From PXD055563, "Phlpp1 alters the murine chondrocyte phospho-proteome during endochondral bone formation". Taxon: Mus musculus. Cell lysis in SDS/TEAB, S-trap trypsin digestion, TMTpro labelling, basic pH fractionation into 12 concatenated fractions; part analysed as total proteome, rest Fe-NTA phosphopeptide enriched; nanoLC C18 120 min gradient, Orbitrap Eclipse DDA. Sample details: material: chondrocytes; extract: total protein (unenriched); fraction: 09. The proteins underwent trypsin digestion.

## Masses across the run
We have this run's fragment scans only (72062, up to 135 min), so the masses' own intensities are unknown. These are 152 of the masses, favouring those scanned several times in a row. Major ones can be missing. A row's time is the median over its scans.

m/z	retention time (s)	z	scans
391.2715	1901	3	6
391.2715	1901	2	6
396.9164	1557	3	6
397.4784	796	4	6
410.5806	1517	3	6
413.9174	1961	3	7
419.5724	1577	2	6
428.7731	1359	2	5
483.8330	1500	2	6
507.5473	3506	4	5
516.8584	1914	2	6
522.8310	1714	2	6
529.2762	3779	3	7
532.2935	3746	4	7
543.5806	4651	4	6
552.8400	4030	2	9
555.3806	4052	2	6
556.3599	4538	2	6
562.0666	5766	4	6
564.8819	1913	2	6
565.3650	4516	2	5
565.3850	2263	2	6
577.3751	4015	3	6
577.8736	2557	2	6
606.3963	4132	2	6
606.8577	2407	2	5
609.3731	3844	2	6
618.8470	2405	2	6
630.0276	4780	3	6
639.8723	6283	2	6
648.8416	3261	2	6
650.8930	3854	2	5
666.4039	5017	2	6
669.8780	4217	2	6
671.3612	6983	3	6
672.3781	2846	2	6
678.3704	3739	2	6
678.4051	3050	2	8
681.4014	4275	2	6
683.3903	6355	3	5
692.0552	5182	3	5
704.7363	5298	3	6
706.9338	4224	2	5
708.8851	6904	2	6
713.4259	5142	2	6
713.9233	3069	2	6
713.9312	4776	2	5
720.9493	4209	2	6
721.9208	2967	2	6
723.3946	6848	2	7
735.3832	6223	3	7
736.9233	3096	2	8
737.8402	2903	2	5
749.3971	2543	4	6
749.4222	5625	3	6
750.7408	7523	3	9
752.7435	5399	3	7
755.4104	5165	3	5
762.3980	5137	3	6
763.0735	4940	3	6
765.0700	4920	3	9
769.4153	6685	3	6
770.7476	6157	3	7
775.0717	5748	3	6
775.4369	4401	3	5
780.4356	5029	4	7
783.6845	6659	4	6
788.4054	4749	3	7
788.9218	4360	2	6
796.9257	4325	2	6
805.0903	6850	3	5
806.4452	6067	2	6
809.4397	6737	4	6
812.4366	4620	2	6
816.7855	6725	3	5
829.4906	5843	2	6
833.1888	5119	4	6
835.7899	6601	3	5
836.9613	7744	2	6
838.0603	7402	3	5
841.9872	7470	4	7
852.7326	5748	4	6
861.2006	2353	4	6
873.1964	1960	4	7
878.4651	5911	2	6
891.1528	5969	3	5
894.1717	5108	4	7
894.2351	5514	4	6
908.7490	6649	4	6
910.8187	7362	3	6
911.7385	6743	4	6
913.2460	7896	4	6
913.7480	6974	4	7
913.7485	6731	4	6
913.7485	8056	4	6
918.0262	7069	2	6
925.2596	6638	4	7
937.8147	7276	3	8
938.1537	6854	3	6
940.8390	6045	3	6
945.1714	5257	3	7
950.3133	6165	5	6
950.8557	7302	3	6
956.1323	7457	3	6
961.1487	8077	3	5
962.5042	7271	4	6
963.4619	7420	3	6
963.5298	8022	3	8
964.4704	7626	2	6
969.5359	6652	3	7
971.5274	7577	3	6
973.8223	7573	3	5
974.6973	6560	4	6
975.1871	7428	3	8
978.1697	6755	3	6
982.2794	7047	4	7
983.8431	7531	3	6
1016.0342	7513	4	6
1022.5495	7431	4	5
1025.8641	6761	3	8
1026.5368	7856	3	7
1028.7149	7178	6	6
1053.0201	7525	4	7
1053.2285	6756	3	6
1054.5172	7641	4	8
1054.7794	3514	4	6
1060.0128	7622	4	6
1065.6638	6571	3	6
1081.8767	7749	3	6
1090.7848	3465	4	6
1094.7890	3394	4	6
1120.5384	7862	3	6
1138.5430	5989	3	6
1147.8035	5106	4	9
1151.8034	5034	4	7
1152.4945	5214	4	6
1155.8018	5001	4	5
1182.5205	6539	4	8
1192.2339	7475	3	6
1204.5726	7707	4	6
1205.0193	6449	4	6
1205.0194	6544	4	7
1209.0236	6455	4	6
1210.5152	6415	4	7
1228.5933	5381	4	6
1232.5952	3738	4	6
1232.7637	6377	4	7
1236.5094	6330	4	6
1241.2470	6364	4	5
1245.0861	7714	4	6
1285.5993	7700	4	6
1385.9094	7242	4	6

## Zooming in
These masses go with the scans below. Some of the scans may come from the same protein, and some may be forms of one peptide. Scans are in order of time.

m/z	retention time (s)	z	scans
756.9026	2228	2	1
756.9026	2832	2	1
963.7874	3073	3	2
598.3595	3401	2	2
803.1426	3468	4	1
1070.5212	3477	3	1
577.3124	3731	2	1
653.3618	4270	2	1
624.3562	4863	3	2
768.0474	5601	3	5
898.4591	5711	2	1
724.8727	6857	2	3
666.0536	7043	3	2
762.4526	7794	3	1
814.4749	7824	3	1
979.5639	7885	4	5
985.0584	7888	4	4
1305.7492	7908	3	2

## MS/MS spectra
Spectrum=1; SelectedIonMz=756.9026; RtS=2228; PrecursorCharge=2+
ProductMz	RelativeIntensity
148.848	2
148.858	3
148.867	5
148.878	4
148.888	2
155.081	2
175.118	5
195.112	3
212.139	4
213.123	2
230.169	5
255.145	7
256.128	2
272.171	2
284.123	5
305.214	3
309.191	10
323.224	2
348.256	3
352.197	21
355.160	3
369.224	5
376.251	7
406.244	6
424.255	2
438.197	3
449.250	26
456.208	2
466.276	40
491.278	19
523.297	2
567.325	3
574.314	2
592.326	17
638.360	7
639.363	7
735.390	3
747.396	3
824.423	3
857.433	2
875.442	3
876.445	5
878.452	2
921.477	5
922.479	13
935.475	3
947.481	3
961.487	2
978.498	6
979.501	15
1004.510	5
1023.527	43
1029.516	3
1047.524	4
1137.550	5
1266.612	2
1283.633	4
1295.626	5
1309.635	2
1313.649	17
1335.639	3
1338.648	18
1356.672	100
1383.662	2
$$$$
Top hit: (+304.21)-ADTPGEATPPPR
Reliability: 99%
Runners-up: nothing close
Source protein: LRP chaperone MESD (Mesd, Q9ERE7)
Explained peaks: y1 at 175.118, y2-17 at 255.145, internal TPG at 256.128, y2 at 272.171, internal PGE at 284.123, whole tag at 305.214, a1 at 348.256, y3-17 at 352.197, internal PGEA at 355.160, y3 at 369.224, b1 at 376.251, y4-17 at 449.250, internal PGEAT at 456.208, y4 at 466.276, b2 at 491.278, y5 at 567.325, b3-18 at 574.314, b3 at 592.326, y6 at 638.360, y8 at 824.423, b6-18 at 857.433, b6 at 875.442, y9 at 921.477, y10-18 at 1004.510, b8-18 at 1029.516, b8 at 1047.524, y11 at 1137.550

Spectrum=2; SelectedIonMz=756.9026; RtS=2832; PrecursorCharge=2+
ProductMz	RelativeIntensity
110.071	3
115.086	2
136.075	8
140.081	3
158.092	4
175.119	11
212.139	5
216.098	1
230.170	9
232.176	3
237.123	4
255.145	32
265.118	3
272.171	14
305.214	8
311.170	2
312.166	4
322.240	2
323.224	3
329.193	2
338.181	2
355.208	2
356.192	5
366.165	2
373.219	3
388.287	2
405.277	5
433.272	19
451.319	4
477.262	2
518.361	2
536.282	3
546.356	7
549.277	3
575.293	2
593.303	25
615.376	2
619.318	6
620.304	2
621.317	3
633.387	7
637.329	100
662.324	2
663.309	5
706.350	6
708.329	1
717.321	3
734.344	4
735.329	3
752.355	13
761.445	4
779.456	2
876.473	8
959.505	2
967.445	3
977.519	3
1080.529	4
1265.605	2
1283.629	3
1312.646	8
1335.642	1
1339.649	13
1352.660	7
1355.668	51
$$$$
Top hit: (+304.21)-QLSQN(+0.98)TYTPR
Reliability: 99%
Runners-up: nothing close
Source protein: Transferrin receptor protein 1 (Tfrc, Q62351)
Explained peaks: Y immonium at 136.075, y1-17 at 158.092, y1 at 175.119, internal SQ at 216.098, internal TY-28 at 237.123, y2-17 at 255.145, internal TY at 265.118, y2 at 272.171, whole tag at 305.214, y3-18 at 355.208, y3-17 at 356.192, internal TYT at 366.165, y3 at 373.219, a1 at 405.277, b1 at 433.272, a2 at 518.361, y4 at 536.282, b2 at 546.356, b3-18 at 615.376, y5-18 at 619.318, y5-17 at 620.304, b3 at 633.387, y5 at 637.329, y6-18 at 734.344, y6-17 at 735.329, y6 at 752.355, b4 at 761.445, b5 at 876.473, b6-18 at 959.505, y8 at 967.445, b6 at 977.519, y9 at 1080.529

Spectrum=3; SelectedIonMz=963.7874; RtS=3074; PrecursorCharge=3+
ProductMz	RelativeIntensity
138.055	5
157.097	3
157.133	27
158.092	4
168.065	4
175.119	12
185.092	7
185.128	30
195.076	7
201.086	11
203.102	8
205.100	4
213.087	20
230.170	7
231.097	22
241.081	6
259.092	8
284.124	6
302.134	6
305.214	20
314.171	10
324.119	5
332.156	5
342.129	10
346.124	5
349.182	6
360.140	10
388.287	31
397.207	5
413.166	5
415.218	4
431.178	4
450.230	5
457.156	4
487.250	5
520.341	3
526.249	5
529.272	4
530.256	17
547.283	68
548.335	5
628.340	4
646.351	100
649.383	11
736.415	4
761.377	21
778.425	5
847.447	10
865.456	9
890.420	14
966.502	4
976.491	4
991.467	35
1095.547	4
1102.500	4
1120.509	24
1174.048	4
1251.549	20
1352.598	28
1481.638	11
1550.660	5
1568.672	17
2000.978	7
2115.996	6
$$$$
Top hit: LAETEETDK(+304.21)SETMETEDVPTSSR
Reliability: 99%
Runners-up: nothing close
Source protein: Transferrin receptor protein 1 (Tfrc, Q62351)
Explained peaks: a2 at 157.133, y1-17 at 158.092, y1 at 175.119, b2 at 185.128, internal AE at 201.086, internal ET-28 at 203.102, internal ET-18 at 213.087, internal ET at 231.097, internal EE-18 at 241.081, internal EE at 259.092, internal AET-18 at 284.124, internal AET at 302.134, whole tag at 305.214, b3 at 314.171, y3-17 at 332.156, internal ETE-18 at 342.129, internal ETD at 346.124, y3 at 349.182, internal ETE at 360.140, b4-18 at 397.207, b4 at 415.218, internal AETE at 431.178, y4 at 450.230, internal K(+304.21)S at 520.341, b5-18 at 526.249, y5-18 at 529.272, y5-17 at 530.256, y5 at 547.283, internal DK(+304.21) at 548.335, y6-18 at 628.340, y6 at 646.351, internal TDK(+304.21) at 649.383, internal TDK(+304.21)S at 736.415, y7 at 761.377, internal ETDK(+304.21) at 778.425, y8 at 890.420, y9 at 991.467, y10-18 at 1102.500, y10 at 1120.509, y11 at 1251.549, y12 at 1352.598, y13 at 1481.638, y14-18 at 1550.660, y14 at 1568.672, y15 at 2000.978, y16 at 2115.996

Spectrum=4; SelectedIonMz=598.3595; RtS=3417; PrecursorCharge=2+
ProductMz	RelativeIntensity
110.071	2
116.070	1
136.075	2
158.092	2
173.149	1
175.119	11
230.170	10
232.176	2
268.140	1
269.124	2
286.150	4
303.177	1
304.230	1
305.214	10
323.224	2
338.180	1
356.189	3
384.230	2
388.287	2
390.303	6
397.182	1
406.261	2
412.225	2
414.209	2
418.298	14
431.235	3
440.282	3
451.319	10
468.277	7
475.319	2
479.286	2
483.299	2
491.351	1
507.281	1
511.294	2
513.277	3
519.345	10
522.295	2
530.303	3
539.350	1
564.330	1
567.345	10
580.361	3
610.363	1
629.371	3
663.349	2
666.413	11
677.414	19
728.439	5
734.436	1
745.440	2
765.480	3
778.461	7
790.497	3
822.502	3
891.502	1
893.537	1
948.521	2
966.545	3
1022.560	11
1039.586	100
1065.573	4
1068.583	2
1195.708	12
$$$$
Top hit: (+304.21)-YVVVGAQR
Reliability: 99%
Runners-up: nothing close
Source protein: Transferrin receptor protein 1 (Tfrc, Q62351)
Explained peaks: Y immonium at 136.075, y1-17 at 158.092, y1 at 175.119, y2-17 at 286.150, y2 at 303.177, whole tag at 305.214, internal VGAQ at 356.189, y4-17 at 414.209, y4 at 431.235, a1 at 440.282, b1 at 468.277, y5-17 at 513.277, y5 at 530.303, a2 at 539.350, b2 at 567.345, y6 at 629.371, b3 at 666.413, y7 at 728.439, b4 at 765.480, b5 at 822.502, b6 at 893.537, prec at 1195.708

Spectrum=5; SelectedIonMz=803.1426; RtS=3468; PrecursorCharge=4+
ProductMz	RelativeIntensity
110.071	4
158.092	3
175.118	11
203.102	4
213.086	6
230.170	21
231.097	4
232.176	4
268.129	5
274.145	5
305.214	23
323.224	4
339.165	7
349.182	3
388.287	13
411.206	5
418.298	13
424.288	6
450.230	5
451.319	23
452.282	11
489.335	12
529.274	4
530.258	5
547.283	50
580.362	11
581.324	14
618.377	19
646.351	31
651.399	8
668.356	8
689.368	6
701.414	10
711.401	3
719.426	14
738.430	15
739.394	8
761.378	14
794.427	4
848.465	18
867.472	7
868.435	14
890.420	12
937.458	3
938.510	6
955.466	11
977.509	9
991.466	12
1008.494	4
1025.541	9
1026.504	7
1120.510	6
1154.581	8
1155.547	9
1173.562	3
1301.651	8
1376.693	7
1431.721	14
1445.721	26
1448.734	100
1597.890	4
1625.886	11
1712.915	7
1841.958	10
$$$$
Relative to scan 3, this peptide measures about 320.20 Da heavier. Shared peaks include that scan's y3, y4, y5, y6, y7, y8, y9 and y10.
Top hit: (+304.21)-LAETEETDK(+304.21)SETM(+15.99)ETEDVPTSSR
Reliability: 99%
Runners-up: nothing close
Source protein: Transferrin receptor protein 1 (Tfrc, Q62351)
Explained peaks: y1-17 at 158.092, y1 at 175.118, y5^2 at 274.145, whole tag at 305.214, y3 at 349.182, b1 at 418.298, y4 at 450.230, b2 at 489.335, y5-18 at 529.274, y5-17 at 530.258, y5 at 547.283, b3 at 618.377, y6 at 646.351, b4-18 at 701.414, b4 at 719.426, y7 at 761.378, b5 at 848.465, y8 at 890.420, b6 at 977.509, y9 at 991.466, y10 at 1120.510, a9 at 1597.890, b9 at 1625.886, b10 at 1712.915, b11 at 1841.958

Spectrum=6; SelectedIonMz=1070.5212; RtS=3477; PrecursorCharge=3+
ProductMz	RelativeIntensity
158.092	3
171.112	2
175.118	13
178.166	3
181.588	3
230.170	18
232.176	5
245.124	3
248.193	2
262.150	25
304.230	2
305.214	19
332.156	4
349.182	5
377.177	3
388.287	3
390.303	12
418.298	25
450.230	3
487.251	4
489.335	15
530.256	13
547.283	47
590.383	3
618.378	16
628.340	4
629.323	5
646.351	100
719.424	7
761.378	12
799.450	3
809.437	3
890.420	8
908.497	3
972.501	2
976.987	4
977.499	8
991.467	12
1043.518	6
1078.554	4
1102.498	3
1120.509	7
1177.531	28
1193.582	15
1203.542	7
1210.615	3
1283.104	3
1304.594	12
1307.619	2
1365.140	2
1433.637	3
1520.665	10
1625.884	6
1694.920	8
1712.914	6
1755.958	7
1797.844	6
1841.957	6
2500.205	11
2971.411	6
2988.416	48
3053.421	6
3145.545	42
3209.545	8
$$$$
The same neutral mass as scan 5, in a different charge state and at about the same time. Recurring here: scan 5's y3, y4, y5, y6, y7, y8, y9 and y10.
Top hit: (+304.21)-LAETEETDK(+304.21)SETM(+15.99)ETEDVPTSSR
Reliability: 99%
Runners-up: nothing close
Source protein: Transferrin receptor protein 1 (Tfrc, Q62351)
Explained peaks: y1-17 at 158.092, y1 at 175.118, y2-17 at 245.124, y2 at 262.150, whole tag at 305.214, y3-17 at 332.156, y3 at 349.182, a1 at 390.303, b1 at 418.298, y4 at 450.230, b2 at 489.335, y5-17 at 530.256, y5 at 547.283, a3 at 590.383, b3 at 618.378, y6-18 at 628.340, y6-17 at 629.323, y6 at 646.351, b4 at 719.424, y7 at 761.378, y8 at 890.420, y9 at 991.467, b7 at 1078.554, y10-18 at 1102.498, y10 at 1120.509, b8 at 1193.582, y11-64 at 1203.542, y12-64 at 1304.594, y13-64 at 1433.637, y14-64 at 1520.665, b9 at 1625.884, b10-18 at 1694.920, b10 at 1712.914, b11 at 1841.957, b17-64 at 2500.205, prec at 3209.545

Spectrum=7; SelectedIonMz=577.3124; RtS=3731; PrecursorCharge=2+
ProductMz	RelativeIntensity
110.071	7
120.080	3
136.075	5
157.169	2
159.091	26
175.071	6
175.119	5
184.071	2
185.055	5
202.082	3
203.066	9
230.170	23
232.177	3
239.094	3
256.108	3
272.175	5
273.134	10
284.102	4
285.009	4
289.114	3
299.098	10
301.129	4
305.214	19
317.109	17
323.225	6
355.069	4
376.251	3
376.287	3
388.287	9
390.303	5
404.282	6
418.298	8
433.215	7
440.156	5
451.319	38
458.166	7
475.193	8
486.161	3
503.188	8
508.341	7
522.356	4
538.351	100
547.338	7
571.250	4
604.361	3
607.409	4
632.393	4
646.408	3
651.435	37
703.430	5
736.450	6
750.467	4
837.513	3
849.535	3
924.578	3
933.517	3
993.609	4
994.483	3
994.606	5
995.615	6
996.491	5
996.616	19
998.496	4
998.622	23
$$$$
Top hit: DSNWISK(+304.21)
Reliability: 98%
Runners-up: nothing close
Source protein: Transferrin receptor protein 1 (Tfrc, Q62351)
Explained peaks: W immonium at 159.091, a2 at 175.071, internal SN-18 at 184.071, b2-18 at 185.055, internal SN at 202.082, b2 at 203.066, internal NW-28 at 273.134, a3 at 289.114, b3-18 at 299.098, internal NW at 301.129, whole tag at 305.214, b3 at 317.109, y1 at 451.319, a4 at 475.193, b4-17 at 486.161, b4 at 503.188, y2 at 538.351, y3 at 651.435, y4 at 837.513

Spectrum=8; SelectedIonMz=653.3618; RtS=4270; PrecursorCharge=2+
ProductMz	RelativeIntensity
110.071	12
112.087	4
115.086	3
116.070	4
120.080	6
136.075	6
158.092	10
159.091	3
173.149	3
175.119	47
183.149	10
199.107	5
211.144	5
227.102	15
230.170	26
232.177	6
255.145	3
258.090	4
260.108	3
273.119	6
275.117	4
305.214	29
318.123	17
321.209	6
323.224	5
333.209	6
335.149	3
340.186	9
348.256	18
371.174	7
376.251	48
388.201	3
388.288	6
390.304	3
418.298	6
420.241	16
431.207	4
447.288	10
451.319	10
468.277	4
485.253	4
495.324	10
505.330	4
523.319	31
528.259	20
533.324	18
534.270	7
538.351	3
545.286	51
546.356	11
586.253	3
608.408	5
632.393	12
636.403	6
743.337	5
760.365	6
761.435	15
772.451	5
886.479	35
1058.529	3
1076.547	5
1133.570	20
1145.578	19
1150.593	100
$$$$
Top hit: (+304.21)-DLVEPLC(+57.02)R
Reliability: 99%
Runners-up: nothing close
Source protein: StAR-related lipid transfer protein 13 (Stard13, Q923Q2)
Explained peaks: R-17 immonium at 112.087, y1-17 at 158.092, y1 at 175.119, whole tag at 305.214, y2-17 at 318.123, y2 at 335.149, internal EPL at 340.186, internal PLC(+57.02) at 371.174, b1 at 420.241, y3-17 at 431.207, a2 at 505.330, y4-17 at 528.259, b2 at 533.324, y4 at 545.286, b3 at 632.393, b4 at 761.435, y7 at 886.479

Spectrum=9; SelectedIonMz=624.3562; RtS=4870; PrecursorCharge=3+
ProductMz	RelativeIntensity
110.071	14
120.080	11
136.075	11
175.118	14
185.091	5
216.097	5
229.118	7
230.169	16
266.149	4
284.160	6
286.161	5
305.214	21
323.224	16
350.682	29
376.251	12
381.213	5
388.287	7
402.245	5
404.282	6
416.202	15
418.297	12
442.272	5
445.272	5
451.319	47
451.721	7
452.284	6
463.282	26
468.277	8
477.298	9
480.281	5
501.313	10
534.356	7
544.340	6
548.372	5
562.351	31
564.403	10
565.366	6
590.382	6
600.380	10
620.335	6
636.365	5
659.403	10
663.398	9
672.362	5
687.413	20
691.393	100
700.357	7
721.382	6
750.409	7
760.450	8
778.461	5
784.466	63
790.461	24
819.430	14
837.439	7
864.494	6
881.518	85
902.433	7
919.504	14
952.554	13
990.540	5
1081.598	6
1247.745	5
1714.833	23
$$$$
Top hit: (+304.21)-ASVEVEAPPSVVLNR
Reliability: 99%
Runners-up: nothing close
Source protein: StAR-related lipid transfer protein 13 (Stard13, Q923Q2)
Explained peaks: y1 at 175.118, internal PS at 185.091, internal VE at 229.118, internal APP at 266.149, internal PSV at 284.160, whole tag at 305.214, b1 at 376.251, internal PPSV at 381.213, y3 at 402.245, b2-18 at 445.272, b2 at 463.282, internal PPSVV at 480.281, y4 at 501.313, a3 at 534.356, b3-18 at 544.340, b3 at 562.351, y5 at 600.380, a4 at 663.398, y6 at 687.413, b4 at 691.393, y7 at 784.466, b5 at 790.461, y8-17 at 864.494, y8 at 881.518, b6 at 919.504, y9 at 952.554, b7 at 990.540, y10 at 1081.598

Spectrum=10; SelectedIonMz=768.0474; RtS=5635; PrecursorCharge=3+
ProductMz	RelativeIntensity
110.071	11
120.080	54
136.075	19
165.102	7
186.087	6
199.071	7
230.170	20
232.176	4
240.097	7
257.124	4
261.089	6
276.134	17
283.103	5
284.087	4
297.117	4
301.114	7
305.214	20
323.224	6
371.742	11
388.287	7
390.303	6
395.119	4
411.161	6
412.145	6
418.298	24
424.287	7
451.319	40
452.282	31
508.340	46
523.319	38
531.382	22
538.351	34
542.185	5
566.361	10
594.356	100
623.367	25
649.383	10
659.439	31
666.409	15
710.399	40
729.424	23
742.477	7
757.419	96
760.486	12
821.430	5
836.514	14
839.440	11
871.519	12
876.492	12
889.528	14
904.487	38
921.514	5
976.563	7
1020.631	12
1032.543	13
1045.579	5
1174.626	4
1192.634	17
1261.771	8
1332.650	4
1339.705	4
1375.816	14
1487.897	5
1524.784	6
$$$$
Top hit: (+304.21)-FAAYFQQGDMESN(+0.98)GK(+304.21)
Reliability: 99%
Runners-up: nothing close
Source protein: Glucose-6-phosphate isomerase (Gpi, P06745)
Explained peaks: F immonium at 120.080, Y immonium at 136.075, internal QG at 186.087, internal QQ at 257.124, internal ME at 261.089, internal FQ at 276.134, internal QGD at 301.114, whole tag at 305.214, a1 at 424.287, y1 at 451.319, b1 at 452.282, y2 at 508.340, b2 at 523.319, a3 at 566.361, b3 at 594.356, y3 at 623.367, y4 at 710.399, a4 at 729.424, b4 at 757.419, y5-18 at 821.430, y5 at 839.440, a5 at 876.492, b5 at 904.487, b6 at 1032.543, b9 at 1332.650

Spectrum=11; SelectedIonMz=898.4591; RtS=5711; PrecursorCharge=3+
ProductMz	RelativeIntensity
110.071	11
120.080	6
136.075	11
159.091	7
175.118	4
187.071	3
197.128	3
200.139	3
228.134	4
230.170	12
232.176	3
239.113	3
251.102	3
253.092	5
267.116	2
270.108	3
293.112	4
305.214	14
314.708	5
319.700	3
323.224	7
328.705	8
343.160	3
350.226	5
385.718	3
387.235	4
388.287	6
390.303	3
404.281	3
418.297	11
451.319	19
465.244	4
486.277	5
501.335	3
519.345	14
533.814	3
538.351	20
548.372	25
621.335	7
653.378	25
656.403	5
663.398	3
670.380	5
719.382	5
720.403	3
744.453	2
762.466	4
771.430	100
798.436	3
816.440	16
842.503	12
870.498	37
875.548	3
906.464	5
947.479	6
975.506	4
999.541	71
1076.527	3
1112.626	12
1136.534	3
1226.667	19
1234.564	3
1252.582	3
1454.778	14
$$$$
Top hit: (+304.21)-LTHDVELNLDYEMYN(+0.98)SK(+304.21)
Reliability: 99%
Runners-up: nothing close
Source protein: Transferrin receptor protein 1 (Tfrc, Q62351)
Explained peaks: H immonium at 110.071, Y immonium at 136.075, internal LN-28 at 200.139, internal LN at 228.134, internal TH at 239.113, internal HD at 253.092, internal YE at 293.112, whole tag at 305.214, b3-18^2 at 319.700, b3^2 at 328.705, internal NLD at 343.160, a1 at 390.303, b1 at 418.297, y1 at 451.319, b2-18 at 501.335, b2 at 519.345, y2 at 538.351, y3 at 653.378, b3 at 656.403, b9^2 at 670.380, b10-17^2 at 719.382, b4 at 771.430, y4-18 at 798.436, y4 at 816.440, a5 at 842.503, b5 at 870.498, y5 at 947.479, b6 at 999.541, y6 at 1076.527, b7 at 1112.626, b8 at 1226.667, b10 at 1454.778

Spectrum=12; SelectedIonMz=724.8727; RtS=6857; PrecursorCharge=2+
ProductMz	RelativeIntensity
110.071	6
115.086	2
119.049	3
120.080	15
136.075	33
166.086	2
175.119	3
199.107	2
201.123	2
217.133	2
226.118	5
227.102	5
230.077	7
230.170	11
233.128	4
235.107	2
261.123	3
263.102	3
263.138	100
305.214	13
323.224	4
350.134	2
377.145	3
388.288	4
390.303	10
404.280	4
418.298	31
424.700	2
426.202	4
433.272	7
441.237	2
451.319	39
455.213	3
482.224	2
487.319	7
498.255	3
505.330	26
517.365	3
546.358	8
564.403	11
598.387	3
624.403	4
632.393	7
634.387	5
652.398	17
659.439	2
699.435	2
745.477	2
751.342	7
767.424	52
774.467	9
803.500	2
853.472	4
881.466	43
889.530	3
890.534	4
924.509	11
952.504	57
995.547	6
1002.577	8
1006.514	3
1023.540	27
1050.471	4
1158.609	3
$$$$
Top hit: (+304.21)-LSFDNAAYPF
Reliability: 99%
Runners-up: nothing close
Source protein: Transferrin receptor protein 1 (Tfrc, Q62351)
Explained peaks: F immonium at 120.080, Y immonium at 136.075, y1 at 166.086, internal DN at 230.077, internal YP-28 at 233.128, internal SF at 235.107, internal YP at 261.123, internal FD at 263.102, y2 at 263.138, whole tag at 305.214, internal SFD at 350.134, internal FDN at 377.145, a1 at 390.303, b1 at 418.298, y3 at 426.202, b2-18 at 487.319, b2 at 505.330, a3 at 624.403, b3-18 at 634.387, b3 at 652.398, b4 at 767.424, a5 at 853.472, b5 at 881.466, a6 at 924.509, b6 at 952.504, a7 at 995.547, b7-17 at 1006.514, b7 at 1023.540

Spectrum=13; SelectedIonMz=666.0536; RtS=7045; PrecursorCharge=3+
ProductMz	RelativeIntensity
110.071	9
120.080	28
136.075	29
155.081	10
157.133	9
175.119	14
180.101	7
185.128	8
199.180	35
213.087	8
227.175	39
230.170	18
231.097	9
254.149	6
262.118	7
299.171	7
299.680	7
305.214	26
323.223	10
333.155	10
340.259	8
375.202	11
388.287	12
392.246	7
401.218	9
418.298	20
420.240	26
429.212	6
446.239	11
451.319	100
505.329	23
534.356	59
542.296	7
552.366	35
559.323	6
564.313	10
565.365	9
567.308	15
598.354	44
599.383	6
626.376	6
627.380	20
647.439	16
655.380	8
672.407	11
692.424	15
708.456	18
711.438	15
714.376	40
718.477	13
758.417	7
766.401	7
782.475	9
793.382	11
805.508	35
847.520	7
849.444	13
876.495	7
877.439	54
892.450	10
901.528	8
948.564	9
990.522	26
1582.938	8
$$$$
Top hit: ILLANFLAQTEALM(+15.99)K(+304.21)
Reliability: 99%
Runners-up: nothing close
Source protein: Glucose-6-phosphate isomerase (Gpi, P06745)
Explained peaks: F immonium at 120.080, a2 at 199.180, b2 at 227.175, internal LAN at 299.171, y2^2 at 299.680, whole tag at 305.214, internal ANF at 333.155, b3 at 340.259, internal NFL at 375.202, internal LANF at 446.239, y1 at 451.319, y2-64 at 534.356, y2 at 598.354, y3-64 at 647.439, b6-17 at 655.380, b6 at 672.407, y3 at 711.438, y4-64 at 718.477, y4 at 782.475, y5-64 at 847.520, y6-64 at 948.564

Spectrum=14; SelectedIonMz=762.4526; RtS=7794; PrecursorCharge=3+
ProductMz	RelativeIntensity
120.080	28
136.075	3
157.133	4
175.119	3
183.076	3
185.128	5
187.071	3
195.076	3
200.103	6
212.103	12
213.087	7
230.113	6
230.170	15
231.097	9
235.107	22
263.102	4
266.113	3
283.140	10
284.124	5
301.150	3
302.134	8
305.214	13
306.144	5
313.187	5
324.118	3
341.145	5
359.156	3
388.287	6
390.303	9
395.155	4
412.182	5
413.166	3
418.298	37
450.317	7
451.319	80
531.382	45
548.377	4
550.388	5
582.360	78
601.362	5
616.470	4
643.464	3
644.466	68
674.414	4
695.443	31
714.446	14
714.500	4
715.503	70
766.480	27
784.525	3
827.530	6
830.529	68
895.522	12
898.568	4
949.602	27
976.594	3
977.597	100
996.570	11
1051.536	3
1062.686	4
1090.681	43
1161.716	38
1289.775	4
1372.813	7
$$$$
Top hit: (+304.21)-ILLAN(+0.98)FLAQTEALMK(+304.21)
Reliability: 99%
Runners-up: nothing close
Source protein: Glucose-6-phosphate isomerase (Gpi, P06745)
Explained peaks: F immonium at 120.080, internal LA-28 at 157.133, internal LA at 185.128, internal AN(+0.98) at 187.071, internal AQ at 200.103, internal QT-18 at 212.103, internal TE-18 at 213.087, internal QT at 230.113, internal TE at 231.097, internal N(+0.98)F-28 at 235.107, internal N(+0.98)F at 263.102, internal AQT-18 at 283.140, internal TEA-18 at 284.124, internal AQT at 301.150, internal TEA at 302.134, whole tag at 305.214, internal LAQ at 313.187, internal QTE-18 at 341.145, internal QTE at 359.156, a1 at 390.303, b1 at 418.298, y1 at 451.319, b2 at 531.382, y2 at 582.360, a3 at 616.470, b3 at 644.466, y3 at 695.443, b4 at 715.503, y4 at 766.480, b5 at 830.529, y5 at 895.522, a6 at 949.602, b6 at 977.597, y6 at 996.570, a7 at 1062.686, b7 at 1090.681, b8 at 1161.716, b9 at 1289.775, b10-18 at 1372.813

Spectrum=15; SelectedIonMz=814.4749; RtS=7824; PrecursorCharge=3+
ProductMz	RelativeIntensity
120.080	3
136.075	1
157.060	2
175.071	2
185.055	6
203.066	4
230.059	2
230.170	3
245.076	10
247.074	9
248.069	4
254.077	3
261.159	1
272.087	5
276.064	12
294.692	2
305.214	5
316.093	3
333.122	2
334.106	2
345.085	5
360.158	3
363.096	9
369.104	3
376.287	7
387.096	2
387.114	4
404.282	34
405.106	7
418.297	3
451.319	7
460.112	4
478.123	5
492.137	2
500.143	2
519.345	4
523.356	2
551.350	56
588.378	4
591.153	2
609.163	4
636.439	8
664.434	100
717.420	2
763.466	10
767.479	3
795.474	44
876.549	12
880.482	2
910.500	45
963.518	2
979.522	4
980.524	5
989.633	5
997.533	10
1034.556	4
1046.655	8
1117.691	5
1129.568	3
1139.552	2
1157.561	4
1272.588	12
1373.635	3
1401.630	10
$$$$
Top hit: (+304.21)-LTPFILGALIAM(+15.99)YEHK(+304.21)
Reliability: 90%
Runners-up: nothing close
Source protein: Glucose-6-phosphate isomerase (Gpi, P06745)
Explained peaks: F immonium at 120.080, Y immonium at 136.075, y2^2 at 294.692, whole tag at 305.214, b1 at 418.297, y1 at 451.319, b2 at 519.345, y2 at 588.378, y3 at 717.420, b4 at 763.466, b5 at 876.549, y4 at 880.482, y5-64 at 963.518, b6 at 989.633, y6-64 at 1034.556, b7 at 1046.655, b8 at 1117.691

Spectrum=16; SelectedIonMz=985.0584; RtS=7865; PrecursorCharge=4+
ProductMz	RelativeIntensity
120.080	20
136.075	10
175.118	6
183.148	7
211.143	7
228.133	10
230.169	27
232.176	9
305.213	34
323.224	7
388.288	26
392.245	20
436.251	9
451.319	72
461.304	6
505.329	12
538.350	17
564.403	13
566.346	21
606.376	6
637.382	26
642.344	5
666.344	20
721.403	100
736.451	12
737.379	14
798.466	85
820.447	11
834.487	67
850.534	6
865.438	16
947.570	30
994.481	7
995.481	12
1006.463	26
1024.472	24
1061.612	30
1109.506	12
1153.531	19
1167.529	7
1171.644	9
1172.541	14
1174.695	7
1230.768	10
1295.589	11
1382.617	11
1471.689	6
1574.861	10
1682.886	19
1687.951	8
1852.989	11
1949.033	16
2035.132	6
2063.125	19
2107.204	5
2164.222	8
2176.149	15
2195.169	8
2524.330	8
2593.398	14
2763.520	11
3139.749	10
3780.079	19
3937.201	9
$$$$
Top hit: (+304.21)-SITDIINIGIGGSDLGPLMVTEALK(+304.21)PYSK(+304.21), carrying a sodium ion in place of a proton (+21.982 Da) at an undetermined site
Reliability: 90%
Runners-up: nothing close
Source protein: Glucose-6-phosphate isomerase (Gpi, P06745)
Explained peaks: Y immonium at 136.075, internal PL-28 at 183.148, internal PL at 211.143, internal IN at 228.133, whole tag at 305.213, b1 at 392.245, y1 at 451.319, b2 at 505.329, y2 at 538.350, b3 at 606.376, b4 at 721.403, y4 at 798.466, b5 at 834.487, b6 at 947.570, b7 at 1061.612, b8 at 1174.695, y5 at 1230.768, b14 at 1682.886, b16 at 1852.989, a18 at 2035.132, b18 at 2063.125, b19-18 at 2176.149, y19 at 2593.398, y21 at 2763.520, b25 at 3139.749, prec at 3937.201

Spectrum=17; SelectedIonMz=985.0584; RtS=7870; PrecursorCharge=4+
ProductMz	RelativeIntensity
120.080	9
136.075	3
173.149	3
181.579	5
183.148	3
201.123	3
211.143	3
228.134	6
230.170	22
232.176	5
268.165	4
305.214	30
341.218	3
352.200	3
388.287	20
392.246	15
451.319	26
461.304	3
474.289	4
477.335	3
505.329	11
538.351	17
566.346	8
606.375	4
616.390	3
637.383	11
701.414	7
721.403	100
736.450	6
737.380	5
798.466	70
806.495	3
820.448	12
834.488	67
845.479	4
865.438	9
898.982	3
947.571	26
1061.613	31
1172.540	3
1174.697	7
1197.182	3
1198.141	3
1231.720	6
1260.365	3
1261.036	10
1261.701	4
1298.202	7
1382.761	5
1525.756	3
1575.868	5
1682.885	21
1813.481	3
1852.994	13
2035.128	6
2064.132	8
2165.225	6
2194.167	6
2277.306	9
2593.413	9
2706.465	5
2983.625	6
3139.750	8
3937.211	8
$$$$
The same precursor as scan 16 and at about the same time. Recurring here: that scan's b8, b14, b16, b25, y1, y2, y4 and y19.
Top hit: (+304.21)-SITDIINIGIGGSDLGPLMVTEALK(+304.21)PYSK(+304.21) + a sodium ion in place of a proton (+21.982 Da) (site open)
Reliability: 90%
Runners-up: nothing close
Source protein: Glucose-6-phosphate isomerase (Gpi, P06745)
Explained peaks: Y immonium at 136.075, internal PL-28 at 183.148, internal VT at 201.123, internal PL at 211.143, internal IN at 228.134, internal LGP at 268.165, whole tag at 305.214, internal IIN at 341.218, b1 at 392.246, y1 at 451.319, a2 at 477.335, b2 at 505.329, y2 at 538.351, b3 at 606.375, y3 at 701.414, b4 at 721.403, y4 at 798.466, a5 at 806.495, b5 at 834.488, b6 at 947.571, b7 at 1061.613, b8 at 1174.697, b9 at 1231.720, b14 at 1682.885, b16 at 1852.994, b19 at 2194.167, y19 at 2593.413, b25 at 3139.750, prec at 3937.211

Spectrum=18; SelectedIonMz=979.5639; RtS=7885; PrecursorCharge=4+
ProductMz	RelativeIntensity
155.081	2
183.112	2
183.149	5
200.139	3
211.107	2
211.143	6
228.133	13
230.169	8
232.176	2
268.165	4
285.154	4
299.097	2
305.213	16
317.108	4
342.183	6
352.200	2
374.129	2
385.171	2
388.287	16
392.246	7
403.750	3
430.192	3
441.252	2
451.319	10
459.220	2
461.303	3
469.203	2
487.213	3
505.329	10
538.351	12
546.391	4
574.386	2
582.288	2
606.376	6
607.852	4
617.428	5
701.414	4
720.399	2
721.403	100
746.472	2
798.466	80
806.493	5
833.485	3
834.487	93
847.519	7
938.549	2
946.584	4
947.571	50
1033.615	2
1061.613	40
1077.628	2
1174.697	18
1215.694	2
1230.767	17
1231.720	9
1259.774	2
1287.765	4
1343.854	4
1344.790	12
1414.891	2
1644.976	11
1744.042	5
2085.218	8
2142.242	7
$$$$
Against scan 16, the neutral mass is about 21.98 Da lighter. Shared peaks include that scan's b5, b6, b7, b8, y1, y2, y4 and y5.
Top hit: (+304.21)-SITDIINIGIGGSDLGPLMVTEALK(+304.21)PYSK(+304.21)
Reliability: 99%
Runners-up: nothing close
Source protein: Glucose-6-phosphate isomerase (Gpi, P06745)
Explained peaks: internal GP at 155.081, internal PL-28 at 183.149, internal IN-28 at 200.139, internal PL at 211.143, internal IN at 228.133, internal LGP at 268.165, internal NIG at 285.154, whole tag at 305.213, internal GGSD at 317.108, internal PLM at 342.183, b1 at 392.246, internal PLMV at 441.252, y1 at 451.319, b2 at 505.329, y2 at 538.351, internal LK(+304.21) at 546.391, b3 at 606.376, internal ALK(+304.21) at 617.428, y3 at 701.414, b4 at 721.403, internal EALK(+304.21) at 746.472, y4 at 798.466, a5 at 806.493, b5 at 834.487, b6 at 947.571, a7 at 1033.615, b7 at 1061.613, b8 at 1174.697, y5 at 1230.767, b9 at 1231.720, y6 at 1343.854, y7 at 1414.891, y9 at 1644.976, y10 at 1744.042, y13 at 2085.218, y14 at 2142.242

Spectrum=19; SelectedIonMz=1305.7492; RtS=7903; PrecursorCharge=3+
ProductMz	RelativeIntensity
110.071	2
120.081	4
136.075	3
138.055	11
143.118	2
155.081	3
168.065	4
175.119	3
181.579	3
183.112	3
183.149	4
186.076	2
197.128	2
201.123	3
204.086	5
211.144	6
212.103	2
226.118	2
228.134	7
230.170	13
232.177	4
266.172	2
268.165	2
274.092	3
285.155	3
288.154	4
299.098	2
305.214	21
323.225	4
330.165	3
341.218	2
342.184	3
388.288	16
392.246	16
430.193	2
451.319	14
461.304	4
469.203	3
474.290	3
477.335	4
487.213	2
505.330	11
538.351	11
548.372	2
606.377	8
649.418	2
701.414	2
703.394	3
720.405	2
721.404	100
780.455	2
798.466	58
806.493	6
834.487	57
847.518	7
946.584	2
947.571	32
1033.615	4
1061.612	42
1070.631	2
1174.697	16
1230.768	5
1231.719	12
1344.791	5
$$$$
The same neutral mass as scan 18, at another charge and at about the same time. The peaks in common include scan 18's b7, b8, b9, y1, y2, y3, y4 and y5.
Top hit: (+304.21)-SITDIINIGIGGSDLGPLMVTEALK(+304.21)PYSK(+304.21)
Reliability: 99%
Runners-up: nothing close
Source protein: Glucose-6-phosphate isomerase (Gpi, P06745)
Explained peaks: Y immonium at 136.075, internal GP at 155.081, internal VT-18 at 183.112, internal PL-28 at 183.149, internal VT at 201.123, internal PL at 211.144, internal IN at 228.134, internal LGP at 268.165, internal NIG at 285.155, whole tag at 305.214, internal ITD at 330.165, internal IIN at 341.218, internal PLM at 342.184, b1 at 392.246, y1 at 451.319, a2 at 477.335, b2 at 505.330, y2 at 538.351, b3 at 606.377, y3 at 701.414, b4-18 at 703.394, b4 at 721.404, y4-18 at 780.455, y4 at 798.466, a5 at 806.493, b5 at 834.487, b6 at 947.571, a7 at 1033.615, b7 at 1061.612, b8 at 1174.697, y5 at 1230.768, b9 at 1231.719, b10 at 1344.791

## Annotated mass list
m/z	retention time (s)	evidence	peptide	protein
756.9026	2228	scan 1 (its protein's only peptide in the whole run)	(+304.21)-ADTPGEATPPPR	Mesd (rests on one peptide)
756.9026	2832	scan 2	(+304.21)-QLSQN(+0.98)TYTPR	Tfrc
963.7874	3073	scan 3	LAETEETDK(+304.21)SETMETEDVPTSSR	Tfrc
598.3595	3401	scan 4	(+304.21)-YVVVGAQR	Tfrc
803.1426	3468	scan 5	(+304.21)-LAETEETDK(+304.21)SETM(+15.99)ETEDVPTSSR	Tfrc
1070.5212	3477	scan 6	(+304.21)-LAETEETDK(+304.21)SETM(+15.99)ETEDVPTSSR	Tfrc
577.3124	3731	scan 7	DSNWISK(+304.21)	Tfrc
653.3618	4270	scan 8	(+304.21)-DLVEPLC(+57.02)R	Stard13
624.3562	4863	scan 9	(+304.21)-ASVEVEAPPSVVLNR	Stard13
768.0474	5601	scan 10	(+304.21)-FAAYFQQGDMESN(+0.98)GK(+304.21)	Gpi
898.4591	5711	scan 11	(+304.21)-LTHDVELNLDYEMYN(+0.98)SK(+304.21)	Tfrc
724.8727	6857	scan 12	(+304.21)-LSFDNAAYPF	Tfrc
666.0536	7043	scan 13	ILLANFLAQTEALM(+15.99)K(+304.21)	Gpi
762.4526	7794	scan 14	(+304.21)-ILLAN(+0.98)FLAQTEALMK(+304.21)	Gpi
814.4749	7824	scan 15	(+304.21)-LTPFILGALIAM(+15.99)YEHK(+304.21)	Gpi
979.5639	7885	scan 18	(+304.21)-SITDIINIGIGGSDLGPLMVTEALK(+304.21)PYSK(+304.21)	Gpi
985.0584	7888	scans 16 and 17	(+304.21)-SITDIINIGIGGSDLGPLMVTEALK(+304.21)PYSK(+304.21) with a sodium ion in place of a proton (+21.982 Da); the site is not settled	Gpi
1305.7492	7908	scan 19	(+304.21)-SITDIINIGIGGSDLGPLMVTEALK(+304.21)PYSK(+304.21)	Gpi

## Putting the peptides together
- Scans 2, 3, 4, 5, 6, 7, 11 and 12: 6 peptides of Transferrin receptor protein 1 (Tfrc, Q62351). These scans cover residues 101-123, 148-157, 404-411, 528-534, 538-547 and 604-620 of its 763 residues.
- Scans 8 and 9: 2 peptides of StAR-related lipid transfer protein 13 (Stard13, Q923Q2). These scans cover residues 101-108 and 955-969 of its 1113 residues.
- Scans 10, 13, 14, 15, 16, 17, 18 and 19: 4 peptides of Glucose-6-phosphate isomerase (Gpi, P06745). These scans cover residues 148-176, 348-362, 424-438 and 482-497 of its 558 residues.